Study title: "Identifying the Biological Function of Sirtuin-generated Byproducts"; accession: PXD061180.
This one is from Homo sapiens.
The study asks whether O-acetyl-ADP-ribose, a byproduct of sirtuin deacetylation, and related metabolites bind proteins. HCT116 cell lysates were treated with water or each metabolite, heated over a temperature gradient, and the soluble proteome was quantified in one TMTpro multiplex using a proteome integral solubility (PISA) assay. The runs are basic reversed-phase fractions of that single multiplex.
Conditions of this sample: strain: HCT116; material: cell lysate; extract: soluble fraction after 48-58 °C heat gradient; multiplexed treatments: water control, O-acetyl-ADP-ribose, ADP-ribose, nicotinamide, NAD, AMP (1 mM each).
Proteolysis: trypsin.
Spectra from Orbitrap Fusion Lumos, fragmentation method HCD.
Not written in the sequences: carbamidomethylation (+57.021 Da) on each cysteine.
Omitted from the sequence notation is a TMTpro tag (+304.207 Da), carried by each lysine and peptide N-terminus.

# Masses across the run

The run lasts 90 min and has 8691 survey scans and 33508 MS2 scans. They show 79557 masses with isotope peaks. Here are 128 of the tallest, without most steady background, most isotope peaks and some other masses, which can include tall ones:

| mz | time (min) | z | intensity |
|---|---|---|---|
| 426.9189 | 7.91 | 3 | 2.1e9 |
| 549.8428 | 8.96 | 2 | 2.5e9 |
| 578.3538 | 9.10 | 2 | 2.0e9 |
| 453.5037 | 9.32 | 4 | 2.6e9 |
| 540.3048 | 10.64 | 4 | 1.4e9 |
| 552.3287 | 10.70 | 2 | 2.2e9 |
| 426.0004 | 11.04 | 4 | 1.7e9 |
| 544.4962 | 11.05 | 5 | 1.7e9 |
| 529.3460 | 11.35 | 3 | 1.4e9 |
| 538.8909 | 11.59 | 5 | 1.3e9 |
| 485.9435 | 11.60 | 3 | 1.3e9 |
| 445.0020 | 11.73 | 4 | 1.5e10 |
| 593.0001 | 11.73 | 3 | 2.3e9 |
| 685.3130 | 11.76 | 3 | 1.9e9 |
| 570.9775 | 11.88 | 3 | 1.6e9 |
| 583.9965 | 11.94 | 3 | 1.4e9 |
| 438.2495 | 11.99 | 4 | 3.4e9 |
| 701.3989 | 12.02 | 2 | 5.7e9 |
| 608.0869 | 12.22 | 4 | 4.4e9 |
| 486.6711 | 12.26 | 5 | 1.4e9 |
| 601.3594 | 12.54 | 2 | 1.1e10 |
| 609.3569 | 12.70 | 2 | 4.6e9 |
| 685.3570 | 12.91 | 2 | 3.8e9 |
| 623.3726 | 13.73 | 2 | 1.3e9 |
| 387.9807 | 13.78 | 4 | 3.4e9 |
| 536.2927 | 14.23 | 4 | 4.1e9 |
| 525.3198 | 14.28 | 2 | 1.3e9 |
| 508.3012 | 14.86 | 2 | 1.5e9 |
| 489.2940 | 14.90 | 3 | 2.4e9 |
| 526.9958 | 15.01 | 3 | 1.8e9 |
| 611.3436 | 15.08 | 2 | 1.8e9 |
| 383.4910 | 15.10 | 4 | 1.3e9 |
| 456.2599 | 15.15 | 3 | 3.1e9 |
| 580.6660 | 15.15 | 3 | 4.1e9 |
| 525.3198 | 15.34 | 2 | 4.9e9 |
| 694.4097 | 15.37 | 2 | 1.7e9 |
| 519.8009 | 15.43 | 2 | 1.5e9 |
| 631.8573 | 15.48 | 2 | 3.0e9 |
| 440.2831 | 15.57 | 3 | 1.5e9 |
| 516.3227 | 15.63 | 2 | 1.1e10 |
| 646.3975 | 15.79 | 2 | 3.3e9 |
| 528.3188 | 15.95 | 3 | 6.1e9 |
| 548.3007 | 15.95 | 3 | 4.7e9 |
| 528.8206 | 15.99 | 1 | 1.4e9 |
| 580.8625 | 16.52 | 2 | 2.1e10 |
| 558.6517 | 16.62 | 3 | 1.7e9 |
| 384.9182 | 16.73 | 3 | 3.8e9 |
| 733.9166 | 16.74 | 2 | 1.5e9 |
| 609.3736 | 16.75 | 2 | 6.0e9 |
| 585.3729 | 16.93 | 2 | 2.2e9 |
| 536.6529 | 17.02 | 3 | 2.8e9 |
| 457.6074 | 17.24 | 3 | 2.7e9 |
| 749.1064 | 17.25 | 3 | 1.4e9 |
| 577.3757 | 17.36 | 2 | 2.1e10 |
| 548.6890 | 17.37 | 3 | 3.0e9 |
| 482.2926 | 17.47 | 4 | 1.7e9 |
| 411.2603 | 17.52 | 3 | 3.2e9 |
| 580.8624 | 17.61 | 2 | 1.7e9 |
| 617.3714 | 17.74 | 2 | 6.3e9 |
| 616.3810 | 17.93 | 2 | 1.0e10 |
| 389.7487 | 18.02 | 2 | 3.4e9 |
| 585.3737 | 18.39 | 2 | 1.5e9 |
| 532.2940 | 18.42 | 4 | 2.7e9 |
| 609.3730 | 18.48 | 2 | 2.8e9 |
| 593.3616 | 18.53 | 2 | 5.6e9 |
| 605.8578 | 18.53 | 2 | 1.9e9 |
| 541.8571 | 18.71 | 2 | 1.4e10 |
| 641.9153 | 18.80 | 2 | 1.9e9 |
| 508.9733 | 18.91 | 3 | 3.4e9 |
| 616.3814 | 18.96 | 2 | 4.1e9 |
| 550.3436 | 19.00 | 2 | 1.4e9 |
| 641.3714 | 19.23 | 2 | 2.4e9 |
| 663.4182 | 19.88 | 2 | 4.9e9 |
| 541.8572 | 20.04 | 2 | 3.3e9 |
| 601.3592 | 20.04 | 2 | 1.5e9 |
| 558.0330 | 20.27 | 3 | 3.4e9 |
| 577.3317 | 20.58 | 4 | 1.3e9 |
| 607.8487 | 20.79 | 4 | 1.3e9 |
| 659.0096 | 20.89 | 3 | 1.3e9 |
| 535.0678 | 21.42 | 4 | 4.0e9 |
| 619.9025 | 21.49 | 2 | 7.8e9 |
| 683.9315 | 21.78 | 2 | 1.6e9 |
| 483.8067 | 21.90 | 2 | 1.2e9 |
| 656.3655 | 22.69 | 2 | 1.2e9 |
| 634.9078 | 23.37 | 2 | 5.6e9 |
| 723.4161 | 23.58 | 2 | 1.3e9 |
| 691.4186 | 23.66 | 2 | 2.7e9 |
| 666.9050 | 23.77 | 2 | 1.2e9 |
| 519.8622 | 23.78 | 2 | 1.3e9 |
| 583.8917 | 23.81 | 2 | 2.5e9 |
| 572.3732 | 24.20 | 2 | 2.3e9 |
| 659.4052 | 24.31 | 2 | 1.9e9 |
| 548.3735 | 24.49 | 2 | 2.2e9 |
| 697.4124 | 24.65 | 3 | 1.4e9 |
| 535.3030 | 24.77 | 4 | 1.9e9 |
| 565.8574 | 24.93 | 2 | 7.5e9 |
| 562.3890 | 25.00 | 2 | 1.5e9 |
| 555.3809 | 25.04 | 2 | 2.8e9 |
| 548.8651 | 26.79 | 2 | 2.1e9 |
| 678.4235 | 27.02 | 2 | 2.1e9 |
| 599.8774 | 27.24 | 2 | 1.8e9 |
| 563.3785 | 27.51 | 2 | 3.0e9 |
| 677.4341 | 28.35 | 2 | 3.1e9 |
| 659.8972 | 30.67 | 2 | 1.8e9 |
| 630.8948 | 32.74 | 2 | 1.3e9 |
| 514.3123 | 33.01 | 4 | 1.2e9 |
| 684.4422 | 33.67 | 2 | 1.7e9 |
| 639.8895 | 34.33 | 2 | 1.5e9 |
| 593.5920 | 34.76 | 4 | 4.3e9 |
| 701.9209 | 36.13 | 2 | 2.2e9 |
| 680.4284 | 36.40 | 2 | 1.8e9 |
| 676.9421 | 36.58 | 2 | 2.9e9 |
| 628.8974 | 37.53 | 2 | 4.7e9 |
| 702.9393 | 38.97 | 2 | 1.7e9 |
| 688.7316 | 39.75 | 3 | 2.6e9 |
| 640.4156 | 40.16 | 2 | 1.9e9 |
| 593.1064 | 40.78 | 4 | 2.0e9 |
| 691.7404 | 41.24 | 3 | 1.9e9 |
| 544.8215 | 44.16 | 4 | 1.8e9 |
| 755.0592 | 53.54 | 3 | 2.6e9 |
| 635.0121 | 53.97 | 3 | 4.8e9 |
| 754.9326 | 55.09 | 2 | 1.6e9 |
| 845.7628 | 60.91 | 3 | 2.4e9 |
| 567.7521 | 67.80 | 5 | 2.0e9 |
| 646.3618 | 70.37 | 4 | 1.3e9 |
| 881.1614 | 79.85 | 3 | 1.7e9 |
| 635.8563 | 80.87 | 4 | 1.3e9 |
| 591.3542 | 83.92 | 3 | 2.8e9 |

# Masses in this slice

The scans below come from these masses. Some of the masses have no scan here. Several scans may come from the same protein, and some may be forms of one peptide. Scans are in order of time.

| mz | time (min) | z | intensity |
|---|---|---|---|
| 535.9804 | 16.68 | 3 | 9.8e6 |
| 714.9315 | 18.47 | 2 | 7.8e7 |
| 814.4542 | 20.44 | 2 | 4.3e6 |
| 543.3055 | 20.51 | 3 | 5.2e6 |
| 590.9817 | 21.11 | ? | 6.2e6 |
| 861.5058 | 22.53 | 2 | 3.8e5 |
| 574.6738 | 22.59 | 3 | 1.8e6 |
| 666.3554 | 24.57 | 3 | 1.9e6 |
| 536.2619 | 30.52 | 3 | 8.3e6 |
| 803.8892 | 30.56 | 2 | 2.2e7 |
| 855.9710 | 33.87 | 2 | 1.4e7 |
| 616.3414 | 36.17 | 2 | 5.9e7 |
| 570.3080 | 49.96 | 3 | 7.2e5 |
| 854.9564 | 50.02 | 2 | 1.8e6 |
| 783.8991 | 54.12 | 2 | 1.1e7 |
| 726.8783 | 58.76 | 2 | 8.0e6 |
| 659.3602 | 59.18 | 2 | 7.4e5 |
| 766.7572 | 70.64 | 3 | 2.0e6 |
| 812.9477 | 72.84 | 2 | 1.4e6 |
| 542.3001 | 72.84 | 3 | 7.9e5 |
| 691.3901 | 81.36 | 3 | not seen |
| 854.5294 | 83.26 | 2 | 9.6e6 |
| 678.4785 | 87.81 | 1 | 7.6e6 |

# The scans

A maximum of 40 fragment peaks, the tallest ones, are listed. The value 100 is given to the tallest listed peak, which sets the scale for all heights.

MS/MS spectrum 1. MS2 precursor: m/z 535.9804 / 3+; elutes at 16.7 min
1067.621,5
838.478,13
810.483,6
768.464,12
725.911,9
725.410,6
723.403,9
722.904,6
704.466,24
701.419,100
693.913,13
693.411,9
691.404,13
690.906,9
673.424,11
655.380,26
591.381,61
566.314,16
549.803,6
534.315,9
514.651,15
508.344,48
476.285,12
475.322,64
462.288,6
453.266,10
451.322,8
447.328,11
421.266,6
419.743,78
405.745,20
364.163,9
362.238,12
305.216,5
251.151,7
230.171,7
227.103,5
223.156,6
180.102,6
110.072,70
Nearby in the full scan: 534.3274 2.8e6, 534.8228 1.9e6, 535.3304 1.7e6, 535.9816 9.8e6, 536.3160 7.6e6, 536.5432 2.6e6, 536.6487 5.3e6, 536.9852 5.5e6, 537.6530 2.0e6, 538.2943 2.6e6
Annotated peaks:
ion	m/z
y1+ +K	451.322
y2+ +G	508.344
y3+ +M(+15.99)	655.380
y4+ +L	768.464
y5++ +H	453.266
y7++ +PE	566.314
b1+ +G	362.238
b2+ +I	475.322
b4+ +PE	701.419
b5+ +H	838.478
b5++	419.743
b6++ +L	476.285
b7++ +M(+15.99)	549.803
y3-CH4SO+	591.381
y4-CH4SO+	704.466
y5-CH4SO++	421.266
y7-CH4SO+	1067.621
y7-CH4SO++	534.315
a2+	447.328
a4+	673.424
a5+	810.483
prec-CH4SO+++	514.651
internal HL-CO	223.156
internal PE	227.103
internal HL	251.151
internal PEH	364.163
imm H	110.072
tag ion	305.216
Candidates, best first:
1) GIPEHLM(+15.99)GK [almost certain]
From: Lysine-specific demethylase 3B (KDM3B, Q7LBC6)

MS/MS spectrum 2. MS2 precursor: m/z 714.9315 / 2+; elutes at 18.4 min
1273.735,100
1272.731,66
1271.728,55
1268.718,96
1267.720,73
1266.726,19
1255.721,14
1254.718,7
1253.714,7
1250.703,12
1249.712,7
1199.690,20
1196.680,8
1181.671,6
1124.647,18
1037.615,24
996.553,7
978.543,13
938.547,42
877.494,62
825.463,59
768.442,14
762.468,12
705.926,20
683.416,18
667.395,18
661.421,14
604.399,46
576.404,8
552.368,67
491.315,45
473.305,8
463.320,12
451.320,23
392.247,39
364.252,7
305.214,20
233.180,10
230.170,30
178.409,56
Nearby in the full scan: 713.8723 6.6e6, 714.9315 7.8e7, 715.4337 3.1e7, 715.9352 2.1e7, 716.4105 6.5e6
Annotated peaks:
ion	m/z
y1+ +K	451.320
y2+ +T	552.368
y3+ +D	667.395
y4+ +T	768.442
y5+ +G	825.463
y6+ +L	938.547
y7+ +V	1037.615
b1+ +S	392.247
b2+ +V	491.315
b3+ +L	604.399
b4+ +G	661.421
b5+ +T	762.468
b6+ +D	877.494
b7+ +T	978.543
b2-H2O+	473.305
a1+	364.252
a2+	463.320
a3+	576.404
prec-H2O++	705.926
tag ion	305.214
Candidates, best first:
1) SVLGTDTK [almost certain]
From: Lysine-specific demethylase 3B (KDM3B, Q7LBC6)

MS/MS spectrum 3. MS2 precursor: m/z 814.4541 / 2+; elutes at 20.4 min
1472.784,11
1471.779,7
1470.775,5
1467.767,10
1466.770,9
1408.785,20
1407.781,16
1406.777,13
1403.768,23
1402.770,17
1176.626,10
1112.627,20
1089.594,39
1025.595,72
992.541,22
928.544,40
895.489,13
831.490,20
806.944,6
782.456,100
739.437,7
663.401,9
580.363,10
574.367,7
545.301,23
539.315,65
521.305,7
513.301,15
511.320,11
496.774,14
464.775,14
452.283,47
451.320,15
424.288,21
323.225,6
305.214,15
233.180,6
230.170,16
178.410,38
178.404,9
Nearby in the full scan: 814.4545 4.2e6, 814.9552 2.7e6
Annotated peaks:
ion	m/z
y1+ +K	451.320
y2+ +E	580.363
y5+ +PAM(+15.99)	895.489
y6+ +P	992.541
y6++	496.774
y7+ +P	1089.594
y7++	545.301
y8+ +S	1176.626
b1+ +F	452.283
b2+ +S	539.315
y3-CH4SO+	663.401
y5-CH4SO+	831.490
y6-CH4SO+	928.544
y6-CH4SO++	464.775
y7-CH4SO+	1025.595
y7-CH4SO++	513.301
y8-CH4SO+	1112.627
b2-H2O+	521.305
a1+	424.288
a2+	511.320
prec-CH4SO++	782.456
tag ion	305.214
Candidates, best first:
1) FSPPPAM(+15.99)EK [almost certain]
From: Pseudouridine-5'-phosphatase (PUDP, Q08623)

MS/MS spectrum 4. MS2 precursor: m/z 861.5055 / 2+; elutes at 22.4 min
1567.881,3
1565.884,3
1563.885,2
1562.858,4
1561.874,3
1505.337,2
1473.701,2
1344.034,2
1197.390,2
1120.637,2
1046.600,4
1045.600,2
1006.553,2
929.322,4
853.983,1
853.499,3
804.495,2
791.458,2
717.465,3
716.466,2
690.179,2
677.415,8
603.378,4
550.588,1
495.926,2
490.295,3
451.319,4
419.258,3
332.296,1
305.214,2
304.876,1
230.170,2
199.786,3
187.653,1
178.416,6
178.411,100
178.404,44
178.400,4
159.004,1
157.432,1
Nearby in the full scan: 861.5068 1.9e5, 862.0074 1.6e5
Annotated peaks:
ion	m/z
y1+ +K	451.319
y3+ +PE	677.415
y4+ +N	791.458
y6+ +SQ	1006.553
b1+ +N	419.258
b2+ +A	490.295
b3+ +L	603.378
b4+ +L	716.466
b7+ +SQN	1045.600
tag ion	305.214
Candidates, best first:
1) NALLSQNPEK [highly likely]
From: 55 kDa erythrocyte membrane protein (MPP1, Q00013)

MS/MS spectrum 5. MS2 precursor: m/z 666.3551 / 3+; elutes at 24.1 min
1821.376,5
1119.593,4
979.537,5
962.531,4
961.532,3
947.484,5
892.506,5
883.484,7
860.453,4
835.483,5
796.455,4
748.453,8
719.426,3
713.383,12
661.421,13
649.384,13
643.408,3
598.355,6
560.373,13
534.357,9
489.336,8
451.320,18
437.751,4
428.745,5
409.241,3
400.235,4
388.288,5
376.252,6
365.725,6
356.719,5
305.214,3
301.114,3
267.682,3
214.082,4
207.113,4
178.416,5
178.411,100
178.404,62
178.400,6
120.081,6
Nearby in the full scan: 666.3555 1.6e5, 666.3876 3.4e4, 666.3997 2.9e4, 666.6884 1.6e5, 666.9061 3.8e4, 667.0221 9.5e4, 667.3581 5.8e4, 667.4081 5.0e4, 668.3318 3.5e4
Annotated peaks:
ion	m/z
y1+ +K	451.320
y2+ +M(+15.99)	598.355
y3+ +D	713.383
y4+ +F	860.453
y5+ +S	947.484
b1+ +A	376.252
b2+ +L	489.336
b3+ +A	560.373
b4+ +T	661.421
b5+ +S	748.453
b6+ +S	835.483
b7+ +G	892.506
b8+ +S	979.537
y2-CH4SO+	534.357
y3-CH4SO+	649.384
y4-CH4SO+	796.455
y5-CH4SO+	883.484
b4-H2O+	643.408
b8-H2O+	961.532
b10-H2O+	1119.593
imm F	120.081
tag ion	305.214
Candidates, best first:
1) ALATSSGSASFDM(+15.99)K [almost certain]
From: Pseudouridine-5'-phosphatase (PUDP, Q08623)

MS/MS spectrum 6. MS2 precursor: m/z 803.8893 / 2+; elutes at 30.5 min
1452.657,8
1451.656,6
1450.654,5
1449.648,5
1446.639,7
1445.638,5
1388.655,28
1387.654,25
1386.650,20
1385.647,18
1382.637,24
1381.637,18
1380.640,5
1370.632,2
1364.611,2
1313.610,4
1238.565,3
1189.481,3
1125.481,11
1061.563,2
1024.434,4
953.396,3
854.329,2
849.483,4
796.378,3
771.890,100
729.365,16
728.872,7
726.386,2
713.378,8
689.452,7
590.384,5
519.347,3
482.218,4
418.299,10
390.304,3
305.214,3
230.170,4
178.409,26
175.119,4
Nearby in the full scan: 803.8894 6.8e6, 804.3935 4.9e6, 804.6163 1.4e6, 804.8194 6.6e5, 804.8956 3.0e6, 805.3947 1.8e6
Annotated peaks:
ion	m/z
y1+ +R	175.119
y3+ +CF	482.218
y9+	1189.481
b1+ +L	418.299
b2+ +T	519.347
b3+ +A	590.384
b4+ +V	689.452
b5+ +C	849.483
y6-CH4SO+	854.329
y7-CH4SO+	953.396
y8-CH4SO+	1024.434
y9-CH4SO+	1125.481
b7-CH4SO+	1061.563
a1+	390.304
prec-CH4SO++	771.890
tag ion	305.214
Candidates, best first:
1) LTAVCM(+15.99)ECFR [highly likely]
From: Thymidine kinase, cytosolic (TK1, P04183)

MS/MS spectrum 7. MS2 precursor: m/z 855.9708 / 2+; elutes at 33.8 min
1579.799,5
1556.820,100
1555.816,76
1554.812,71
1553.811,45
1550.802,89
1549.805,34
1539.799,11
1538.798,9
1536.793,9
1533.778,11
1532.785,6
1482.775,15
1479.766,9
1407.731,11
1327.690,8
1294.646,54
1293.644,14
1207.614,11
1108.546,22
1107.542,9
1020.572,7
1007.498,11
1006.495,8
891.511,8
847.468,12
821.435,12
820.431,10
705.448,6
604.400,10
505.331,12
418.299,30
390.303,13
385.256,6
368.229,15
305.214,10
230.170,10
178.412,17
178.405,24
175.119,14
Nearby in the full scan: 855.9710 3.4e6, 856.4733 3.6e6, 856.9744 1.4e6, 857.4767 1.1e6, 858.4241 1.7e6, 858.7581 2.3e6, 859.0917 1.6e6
Annotated peaks:
ion	m/z
y1+ +R	175.119
y3+ +PI	385.256
y7+	820.431
y9+ +GE	1006.495
y10+ +T	1107.542
y12+ +SV	1293.644
b1+ +L	418.299
b2+ +S	505.331
b3+ +V	604.400
b4+ +T	705.448
b6+ +GE	891.511
y3-NH3+	368.229
a1+	390.303
tag ion	305.214
Candidates, best first:
1) LSVTGEQYGSPIR [almost certain]
From: Stromal cell-derived factor 2-like protein 1 (SDF2L1, Q9HCN8)

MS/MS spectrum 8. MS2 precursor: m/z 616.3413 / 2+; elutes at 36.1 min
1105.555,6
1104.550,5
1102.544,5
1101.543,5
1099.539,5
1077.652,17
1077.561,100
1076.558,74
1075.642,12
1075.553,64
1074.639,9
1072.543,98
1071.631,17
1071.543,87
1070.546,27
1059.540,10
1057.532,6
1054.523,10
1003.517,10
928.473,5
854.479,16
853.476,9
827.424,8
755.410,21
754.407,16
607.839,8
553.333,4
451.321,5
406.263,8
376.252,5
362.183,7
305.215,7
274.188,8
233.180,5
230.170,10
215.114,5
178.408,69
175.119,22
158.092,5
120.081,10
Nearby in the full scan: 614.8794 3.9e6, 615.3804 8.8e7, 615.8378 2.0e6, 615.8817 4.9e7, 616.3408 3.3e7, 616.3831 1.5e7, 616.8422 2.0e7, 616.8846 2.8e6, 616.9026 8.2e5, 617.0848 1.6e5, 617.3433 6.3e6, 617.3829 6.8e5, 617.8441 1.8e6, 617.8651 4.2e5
Annotated peaks:
ion	m/z
y1+ +R	175.119
b1+ +T	406.263
b2+ +F	553.333
b4+ +SN	754.407
b5+ +V	853.476
y1-NH3+	158.092
y2-NH3+	215.114
y3-NH3+	362.183
imm F	120.081
tag ion	305.215
Candidates, best first:
1) TFSNVFGR [highly likely]
From: Lysine-specific demethylase 3B (KDM3B, Q7LBC6)

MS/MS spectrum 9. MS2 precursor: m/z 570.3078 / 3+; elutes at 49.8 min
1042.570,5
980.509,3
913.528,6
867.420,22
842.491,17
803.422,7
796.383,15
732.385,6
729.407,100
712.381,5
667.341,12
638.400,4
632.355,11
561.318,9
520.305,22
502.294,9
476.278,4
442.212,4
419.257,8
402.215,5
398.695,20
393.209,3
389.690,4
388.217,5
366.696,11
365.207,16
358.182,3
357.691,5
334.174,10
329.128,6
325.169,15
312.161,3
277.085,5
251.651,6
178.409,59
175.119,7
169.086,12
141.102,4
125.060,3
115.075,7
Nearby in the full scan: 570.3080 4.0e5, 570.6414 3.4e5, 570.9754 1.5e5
Annotated peaks:
ion	m/z
y1+ +R	175.119
y4+ +CLL	561.318
y5+ +A	632.355
y6+ +P	729.407
y6++	365.207
y7+ +L	842.491
y8+ +A	913.528
y9+ +E	1042.570
b1+ +N	419.257
b2+ +T	520.305
b3+ +M(+15.99)	667.341
b4+ +E	796.383
b5+ +A	867.420
b6+ +L	980.509
y6-NH3+	712.381
b2-H2O+	502.294
b4-CH4SO+	732.385
b5-CH4SO+	803.422
internal M(+15.99)E	277.085
internal PAC	329.128
internal LPAC	442.212
Candidates, best first:
1) NTM(+15.99)EALPACLLR [almost certain]
From: Thymidine kinase, cytosolic (TK1, P04183)

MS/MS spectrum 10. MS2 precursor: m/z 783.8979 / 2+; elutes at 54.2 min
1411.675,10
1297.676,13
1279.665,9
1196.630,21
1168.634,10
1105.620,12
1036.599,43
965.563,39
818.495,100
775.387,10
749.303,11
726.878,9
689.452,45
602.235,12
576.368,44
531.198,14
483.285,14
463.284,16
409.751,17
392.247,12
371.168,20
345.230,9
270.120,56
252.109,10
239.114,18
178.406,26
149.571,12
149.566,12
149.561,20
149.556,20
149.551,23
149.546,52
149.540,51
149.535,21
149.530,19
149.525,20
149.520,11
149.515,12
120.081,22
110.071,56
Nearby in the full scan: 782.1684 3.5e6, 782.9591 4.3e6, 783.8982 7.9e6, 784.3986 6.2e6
Annotated peaks:
ion	m/z
y2+ +HN	270.120
y3+ +T	371.168
y4+ +C	531.198
y5+ +A	602.235
y6+ +F	749.303
b1+ +S	392.247
b2+ +A	463.284
b3+ +L	576.368
b4+ +L	689.452
b5+ +E	818.495
b6+ +F	965.563
b7+ +A	1036.599
b8+ +C	1196.630
b9+ +T	1297.676
y2-H2O+	252.109
b9-H2O+	1279.665
a8+	1168.634
prec-NH3++	775.387
internal TH	239.114
imm H	110.071
imm F	120.081
Candidates, best first:
1) SALLEFACTHN [almost certain]
From: Leucyl-cystinyl aminopeptidase (LNPEP, Q9UIQ6)

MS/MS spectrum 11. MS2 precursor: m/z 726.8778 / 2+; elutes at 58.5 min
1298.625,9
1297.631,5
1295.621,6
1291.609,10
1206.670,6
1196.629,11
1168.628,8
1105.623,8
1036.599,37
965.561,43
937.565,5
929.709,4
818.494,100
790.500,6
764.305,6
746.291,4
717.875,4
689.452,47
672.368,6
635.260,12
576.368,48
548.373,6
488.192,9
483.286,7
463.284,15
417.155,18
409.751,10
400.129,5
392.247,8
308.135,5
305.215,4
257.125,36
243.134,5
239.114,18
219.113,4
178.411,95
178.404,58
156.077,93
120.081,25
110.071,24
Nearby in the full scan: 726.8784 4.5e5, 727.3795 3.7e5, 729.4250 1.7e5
Against scan 10, the neutral mass is about 114.04 Da lighter. Shared peaks include scan 10's b1+, b2+, b3+, b4+, b5+, b6+, b7+ and b8+. Shifted by that mass: scan 10's y2+ to 156.077 (y1+ here), y3+ to 257.125 (y2+ here), y4+ to 417.155 (y3+ here), y5+ to 488.192 (y4+ here), y6+ to 635.260 (y5+ here).
Annotated peaks:
ion	m/z
y1+ +H	156.077
y2+ +T	257.125
y3+ +C	417.155
y4+ +A	488.192
y5+ +F	635.260
y6+ +E	764.305
b1+ +S	392.247
b2+ +A	463.284
b3+ +L	576.368
b4+ +L	689.452
b5+ +E	818.494
b6+ +F	965.561
b7+ +A	1036.599
b8+ +C	1196.629
y2-H2O+	239.114
y6-H2O+	746.291
a3+	548.373
a5+	790.500
a6+	937.565
a8+	1168.628
prec-H2O++	717.875
internal FA	219.113
internal LE	243.134
imm H	110.071
imm F	120.081
tag ion	305.215
Candidates, best first:
1) SALLEFACTH [almost certain]
From: Leucyl-cystinyl aminopeptidase (LNPEP, Q9UIQ6)

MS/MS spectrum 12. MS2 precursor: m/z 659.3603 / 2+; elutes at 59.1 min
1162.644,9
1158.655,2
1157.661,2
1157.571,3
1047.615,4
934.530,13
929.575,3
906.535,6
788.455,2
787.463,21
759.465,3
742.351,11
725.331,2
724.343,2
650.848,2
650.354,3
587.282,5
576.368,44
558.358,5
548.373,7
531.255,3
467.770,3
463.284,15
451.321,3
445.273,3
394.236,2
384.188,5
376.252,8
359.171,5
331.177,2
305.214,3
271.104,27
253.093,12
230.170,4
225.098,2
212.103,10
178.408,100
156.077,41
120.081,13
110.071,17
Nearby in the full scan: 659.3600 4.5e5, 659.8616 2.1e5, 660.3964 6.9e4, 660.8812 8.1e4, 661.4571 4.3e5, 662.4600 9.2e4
Annotated peaks:
ion	m/z
y1+ +H	156.077
y2+ +D	271.104
y3+ +L	384.188
y4+ +F	531.255
y6+ +PN	742.351
b1+ +A	376.252
b2+ +S	463.284
b3+ +L	576.368
b5+ +PN	787.463
b6+ +F	934.530
b7+ +L	1047.615
b8+ +D	1162.644
y2-H2O+	253.093
y6-H2O+	724.343
y6-NH3+	725.331
b2-H2O+	445.273
b3-H2O+	558.358
a3+	548.373
a5+	759.465
a6+	906.535
prec-H2O++	650.354
prec-NH3++	650.848
internal PN	212.103
internal PNF	359.171
internal PNFLD	587.282
imm H	110.071
imm F	120.081
tag ion	305.214
Candidates, best first:
1) ASLPNFLDH [almost certain]
From: Lysine-specific demethylase 3B (KDM3B, Q7LBC6)

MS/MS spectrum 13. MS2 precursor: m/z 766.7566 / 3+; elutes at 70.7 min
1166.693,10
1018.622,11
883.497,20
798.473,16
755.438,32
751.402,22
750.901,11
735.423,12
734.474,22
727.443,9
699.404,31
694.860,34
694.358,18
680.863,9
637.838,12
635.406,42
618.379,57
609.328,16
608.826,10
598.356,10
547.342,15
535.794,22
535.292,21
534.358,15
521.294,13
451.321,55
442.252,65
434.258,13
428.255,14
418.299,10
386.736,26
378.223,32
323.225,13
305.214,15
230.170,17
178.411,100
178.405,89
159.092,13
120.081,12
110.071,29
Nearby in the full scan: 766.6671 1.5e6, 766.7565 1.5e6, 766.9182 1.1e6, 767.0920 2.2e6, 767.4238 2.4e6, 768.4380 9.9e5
Annotated peaks:
ion	m/z
y1+ +K	451.321
y2+ +M(+15.99)	598.356
y3+ +T	699.404
y4+ +V	798.473
b1+ +E	434.258
b2+ +L	547.342
b3+ +A	618.379
b4+ +H	755.438
b4++	378.223
b5+ +Q	883.497
b5++	442.252
b6++ +W	535.292
b7++ +F	608.826
b9++ +GN	694.358
b10++ +L	750.901
y2-CH4SO+	534.358
y3-CH4SO+	635.406
y4-CH4SO+	734.474
y7-CH4SO+	1018.622
a4+	727.443
imm H	110.071
imm F	120.081
imm W	159.092
tag ion	305.214
b6++ 13C	535.794
Candidates, best first:
1) ELAHQWFGNLVTM(+15.99)K [almost certain]
From: Leucyl-cystinyl aminopeptidase (LNPEP, Q9UIQ6)

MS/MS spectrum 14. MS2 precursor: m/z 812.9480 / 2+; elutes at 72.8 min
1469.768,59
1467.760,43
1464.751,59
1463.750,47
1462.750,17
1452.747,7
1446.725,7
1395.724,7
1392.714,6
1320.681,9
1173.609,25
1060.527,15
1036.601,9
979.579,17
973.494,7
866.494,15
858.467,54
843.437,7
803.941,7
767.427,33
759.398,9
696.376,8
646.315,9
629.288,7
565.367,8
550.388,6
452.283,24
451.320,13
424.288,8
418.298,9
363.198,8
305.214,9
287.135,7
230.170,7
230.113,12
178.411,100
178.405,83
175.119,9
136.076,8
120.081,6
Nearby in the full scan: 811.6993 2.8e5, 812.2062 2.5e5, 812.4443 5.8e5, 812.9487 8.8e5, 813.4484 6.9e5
Annotated peaks:
ion	m/z
y1+ +R	175.119
y3+ +TS	363.198
y6+ +GPE	646.315
y7+ +L	759.398
y8+ +V	858.467
y9+ +D	973.494
y10+ +S	1060.527
y11+ +L	1173.609
b1+ +F	452.283
b2+ +L	565.367
b4+ +SD	767.427
b5+ +V	866.494
b6+ +L	979.579
b7+ +G	1036.601
y6-NH3+	629.288
a1+	424.288
prec-H2O++	803.941
imm F	120.081
tag ion	305.214
Candidates, best first:
1) FLSDVLGPETSR [almost certain]
From: LanC-like protein 2 (LANCL2, Q9NS86)

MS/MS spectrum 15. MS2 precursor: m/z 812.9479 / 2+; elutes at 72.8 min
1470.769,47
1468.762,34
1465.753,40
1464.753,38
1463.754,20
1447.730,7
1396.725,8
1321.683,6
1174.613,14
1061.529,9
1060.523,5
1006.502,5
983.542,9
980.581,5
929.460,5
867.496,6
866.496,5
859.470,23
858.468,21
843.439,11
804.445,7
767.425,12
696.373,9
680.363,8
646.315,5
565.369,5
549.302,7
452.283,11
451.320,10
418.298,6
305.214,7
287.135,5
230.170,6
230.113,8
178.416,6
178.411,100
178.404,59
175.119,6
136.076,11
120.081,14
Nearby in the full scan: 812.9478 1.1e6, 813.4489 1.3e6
The same precursor as scan 14 and at about the same time. The peaks in common include scan 14's b1+, b2+, b4+, b5+, y1+, y6+, y8+ and y10+.
Annotated peaks:
ion	m/z
y1+ +R	175.119
y6+	646.315
y8+ +VL	858.468
y10+ +SD	1060.523
b1+ +F	452.283
b2+ +L	565.369
b4+ +SD	767.425
b5+ +V	866.496
imm F	120.081
tag ion	305.214
y8+ 13C	859.470
b5+ 13C	867.496
Candidates, best first:
1) FLSDVLGPETSR [highly likely]
From: LanC-like protein 2 (LANCL2, Q9NS86)

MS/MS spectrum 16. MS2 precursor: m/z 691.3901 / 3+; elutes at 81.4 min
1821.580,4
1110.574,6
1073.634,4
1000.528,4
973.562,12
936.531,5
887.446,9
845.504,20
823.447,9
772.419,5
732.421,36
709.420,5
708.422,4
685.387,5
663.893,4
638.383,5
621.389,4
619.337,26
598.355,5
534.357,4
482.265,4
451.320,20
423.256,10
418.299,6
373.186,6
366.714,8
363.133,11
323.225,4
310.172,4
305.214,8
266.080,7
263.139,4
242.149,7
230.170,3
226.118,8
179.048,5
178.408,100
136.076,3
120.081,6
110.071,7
Annotated peaks:
ion	m/z
y1+ +K	451.320
y2+ +M(+15.99)	598.355
y3+ +S	685.387
y4+ +S	772.419
y5+ +D	887.446
y6+ +I	1000.528
b3+ +ANE	619.337
b4+ +L	732.421
b5+ +L	845.504
b6+ +Q	973.562
y2-CH4SO+	534.357
y3-CH4SO+	621.389
y4-CH4SO+	708.422
y5-CH4SO+	823.447
y6-CH4SO+	936.531
tag ion	305.214
Candidates, best first:
1) ANELLQVIDSSM(+15.99)K [almost certain]
From: Anaphase-promoting complex subunit 4 (ANAPC4, Q9UJX5)

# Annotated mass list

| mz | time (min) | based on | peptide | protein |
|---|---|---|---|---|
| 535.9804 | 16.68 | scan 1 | GIPEHLM(+15.99)GK | KDM3B |
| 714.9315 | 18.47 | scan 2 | SVLGTDTK | KDM3B |
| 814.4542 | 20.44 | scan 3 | FSPPPAM(+15.99)EK | PUDP |
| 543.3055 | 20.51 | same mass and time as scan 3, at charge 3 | FSPPPAM(+15.99)EK | PUDP |
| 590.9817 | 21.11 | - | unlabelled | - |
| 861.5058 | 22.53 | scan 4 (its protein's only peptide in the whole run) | NALLSQNPEK | MPP1 (rests on one peptide) |
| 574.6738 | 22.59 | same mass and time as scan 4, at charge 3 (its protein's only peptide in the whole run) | NALLSQNPEK | MPP1 (rests on one peptide) |
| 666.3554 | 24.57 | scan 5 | ALATSSGSASFDM(+15.99)K | PUDP |
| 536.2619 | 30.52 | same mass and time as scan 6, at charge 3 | LTAVCM(+15.99)ECFR | TK1 |
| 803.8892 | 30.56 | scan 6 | LTAVCM(+15.99)ECFR | TK1 |
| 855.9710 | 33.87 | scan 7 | LSVTGEQYGSPIR | SDF2L1 |
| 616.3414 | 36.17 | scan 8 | TFSNVFGR | KDM3B |
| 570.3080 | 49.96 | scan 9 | NTM(+15.99)EALPACLLR | TK1 |
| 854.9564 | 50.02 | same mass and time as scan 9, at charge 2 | NTM(+15.99)EALPACLLR | TK1 |
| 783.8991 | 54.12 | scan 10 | SALLEFACTHN | LNPEP |
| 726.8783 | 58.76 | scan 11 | SALLEFACTH | LNPEP |
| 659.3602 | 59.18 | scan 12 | ASLPNFLDH | KDM3B |
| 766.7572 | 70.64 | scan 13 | ELAHQWFGNLVTM(+15.99)K | LNPEP |
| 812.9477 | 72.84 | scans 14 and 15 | FLSDVLGPETSR | LANCL2 |
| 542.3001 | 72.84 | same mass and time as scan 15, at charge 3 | FLSDVLGPETSR | LANCL2 |
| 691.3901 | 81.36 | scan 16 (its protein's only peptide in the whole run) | ANELLQVIDSSM(+15.99)K | ANAPC4 (rests on one peptide) |
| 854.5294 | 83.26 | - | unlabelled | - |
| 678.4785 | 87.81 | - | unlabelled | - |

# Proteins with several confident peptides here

- Scans 1, 2, 8 and 12: 4 peptides of Lysine-specific demethylase 3B (KDM3B, Q7LBC6). These scans cover residues 573-580, 764-771, 836-844 and 1330-1338 of its 1761 residues.
- Scans 3 and 5: 2 peptides of Pseudouridine-5'-phosphatase (PUDP, Q08623). These scans cover residues 110-123 and 162-170 of its 228 residues.
- Scans 6 and 9: 2 peptides of Thymidine kinase, cytosolic (TK1, P04183). These scans cover residues 71-82 and 149-158 of its 234 residues.
- Scans 10, 11 and 13: 3 peptides of Leucyl-cystinyl aminopeptidase (LNPEP, Q9UIQ6). These scans cover residues 465-478 and 821-831 of its 1025 residues.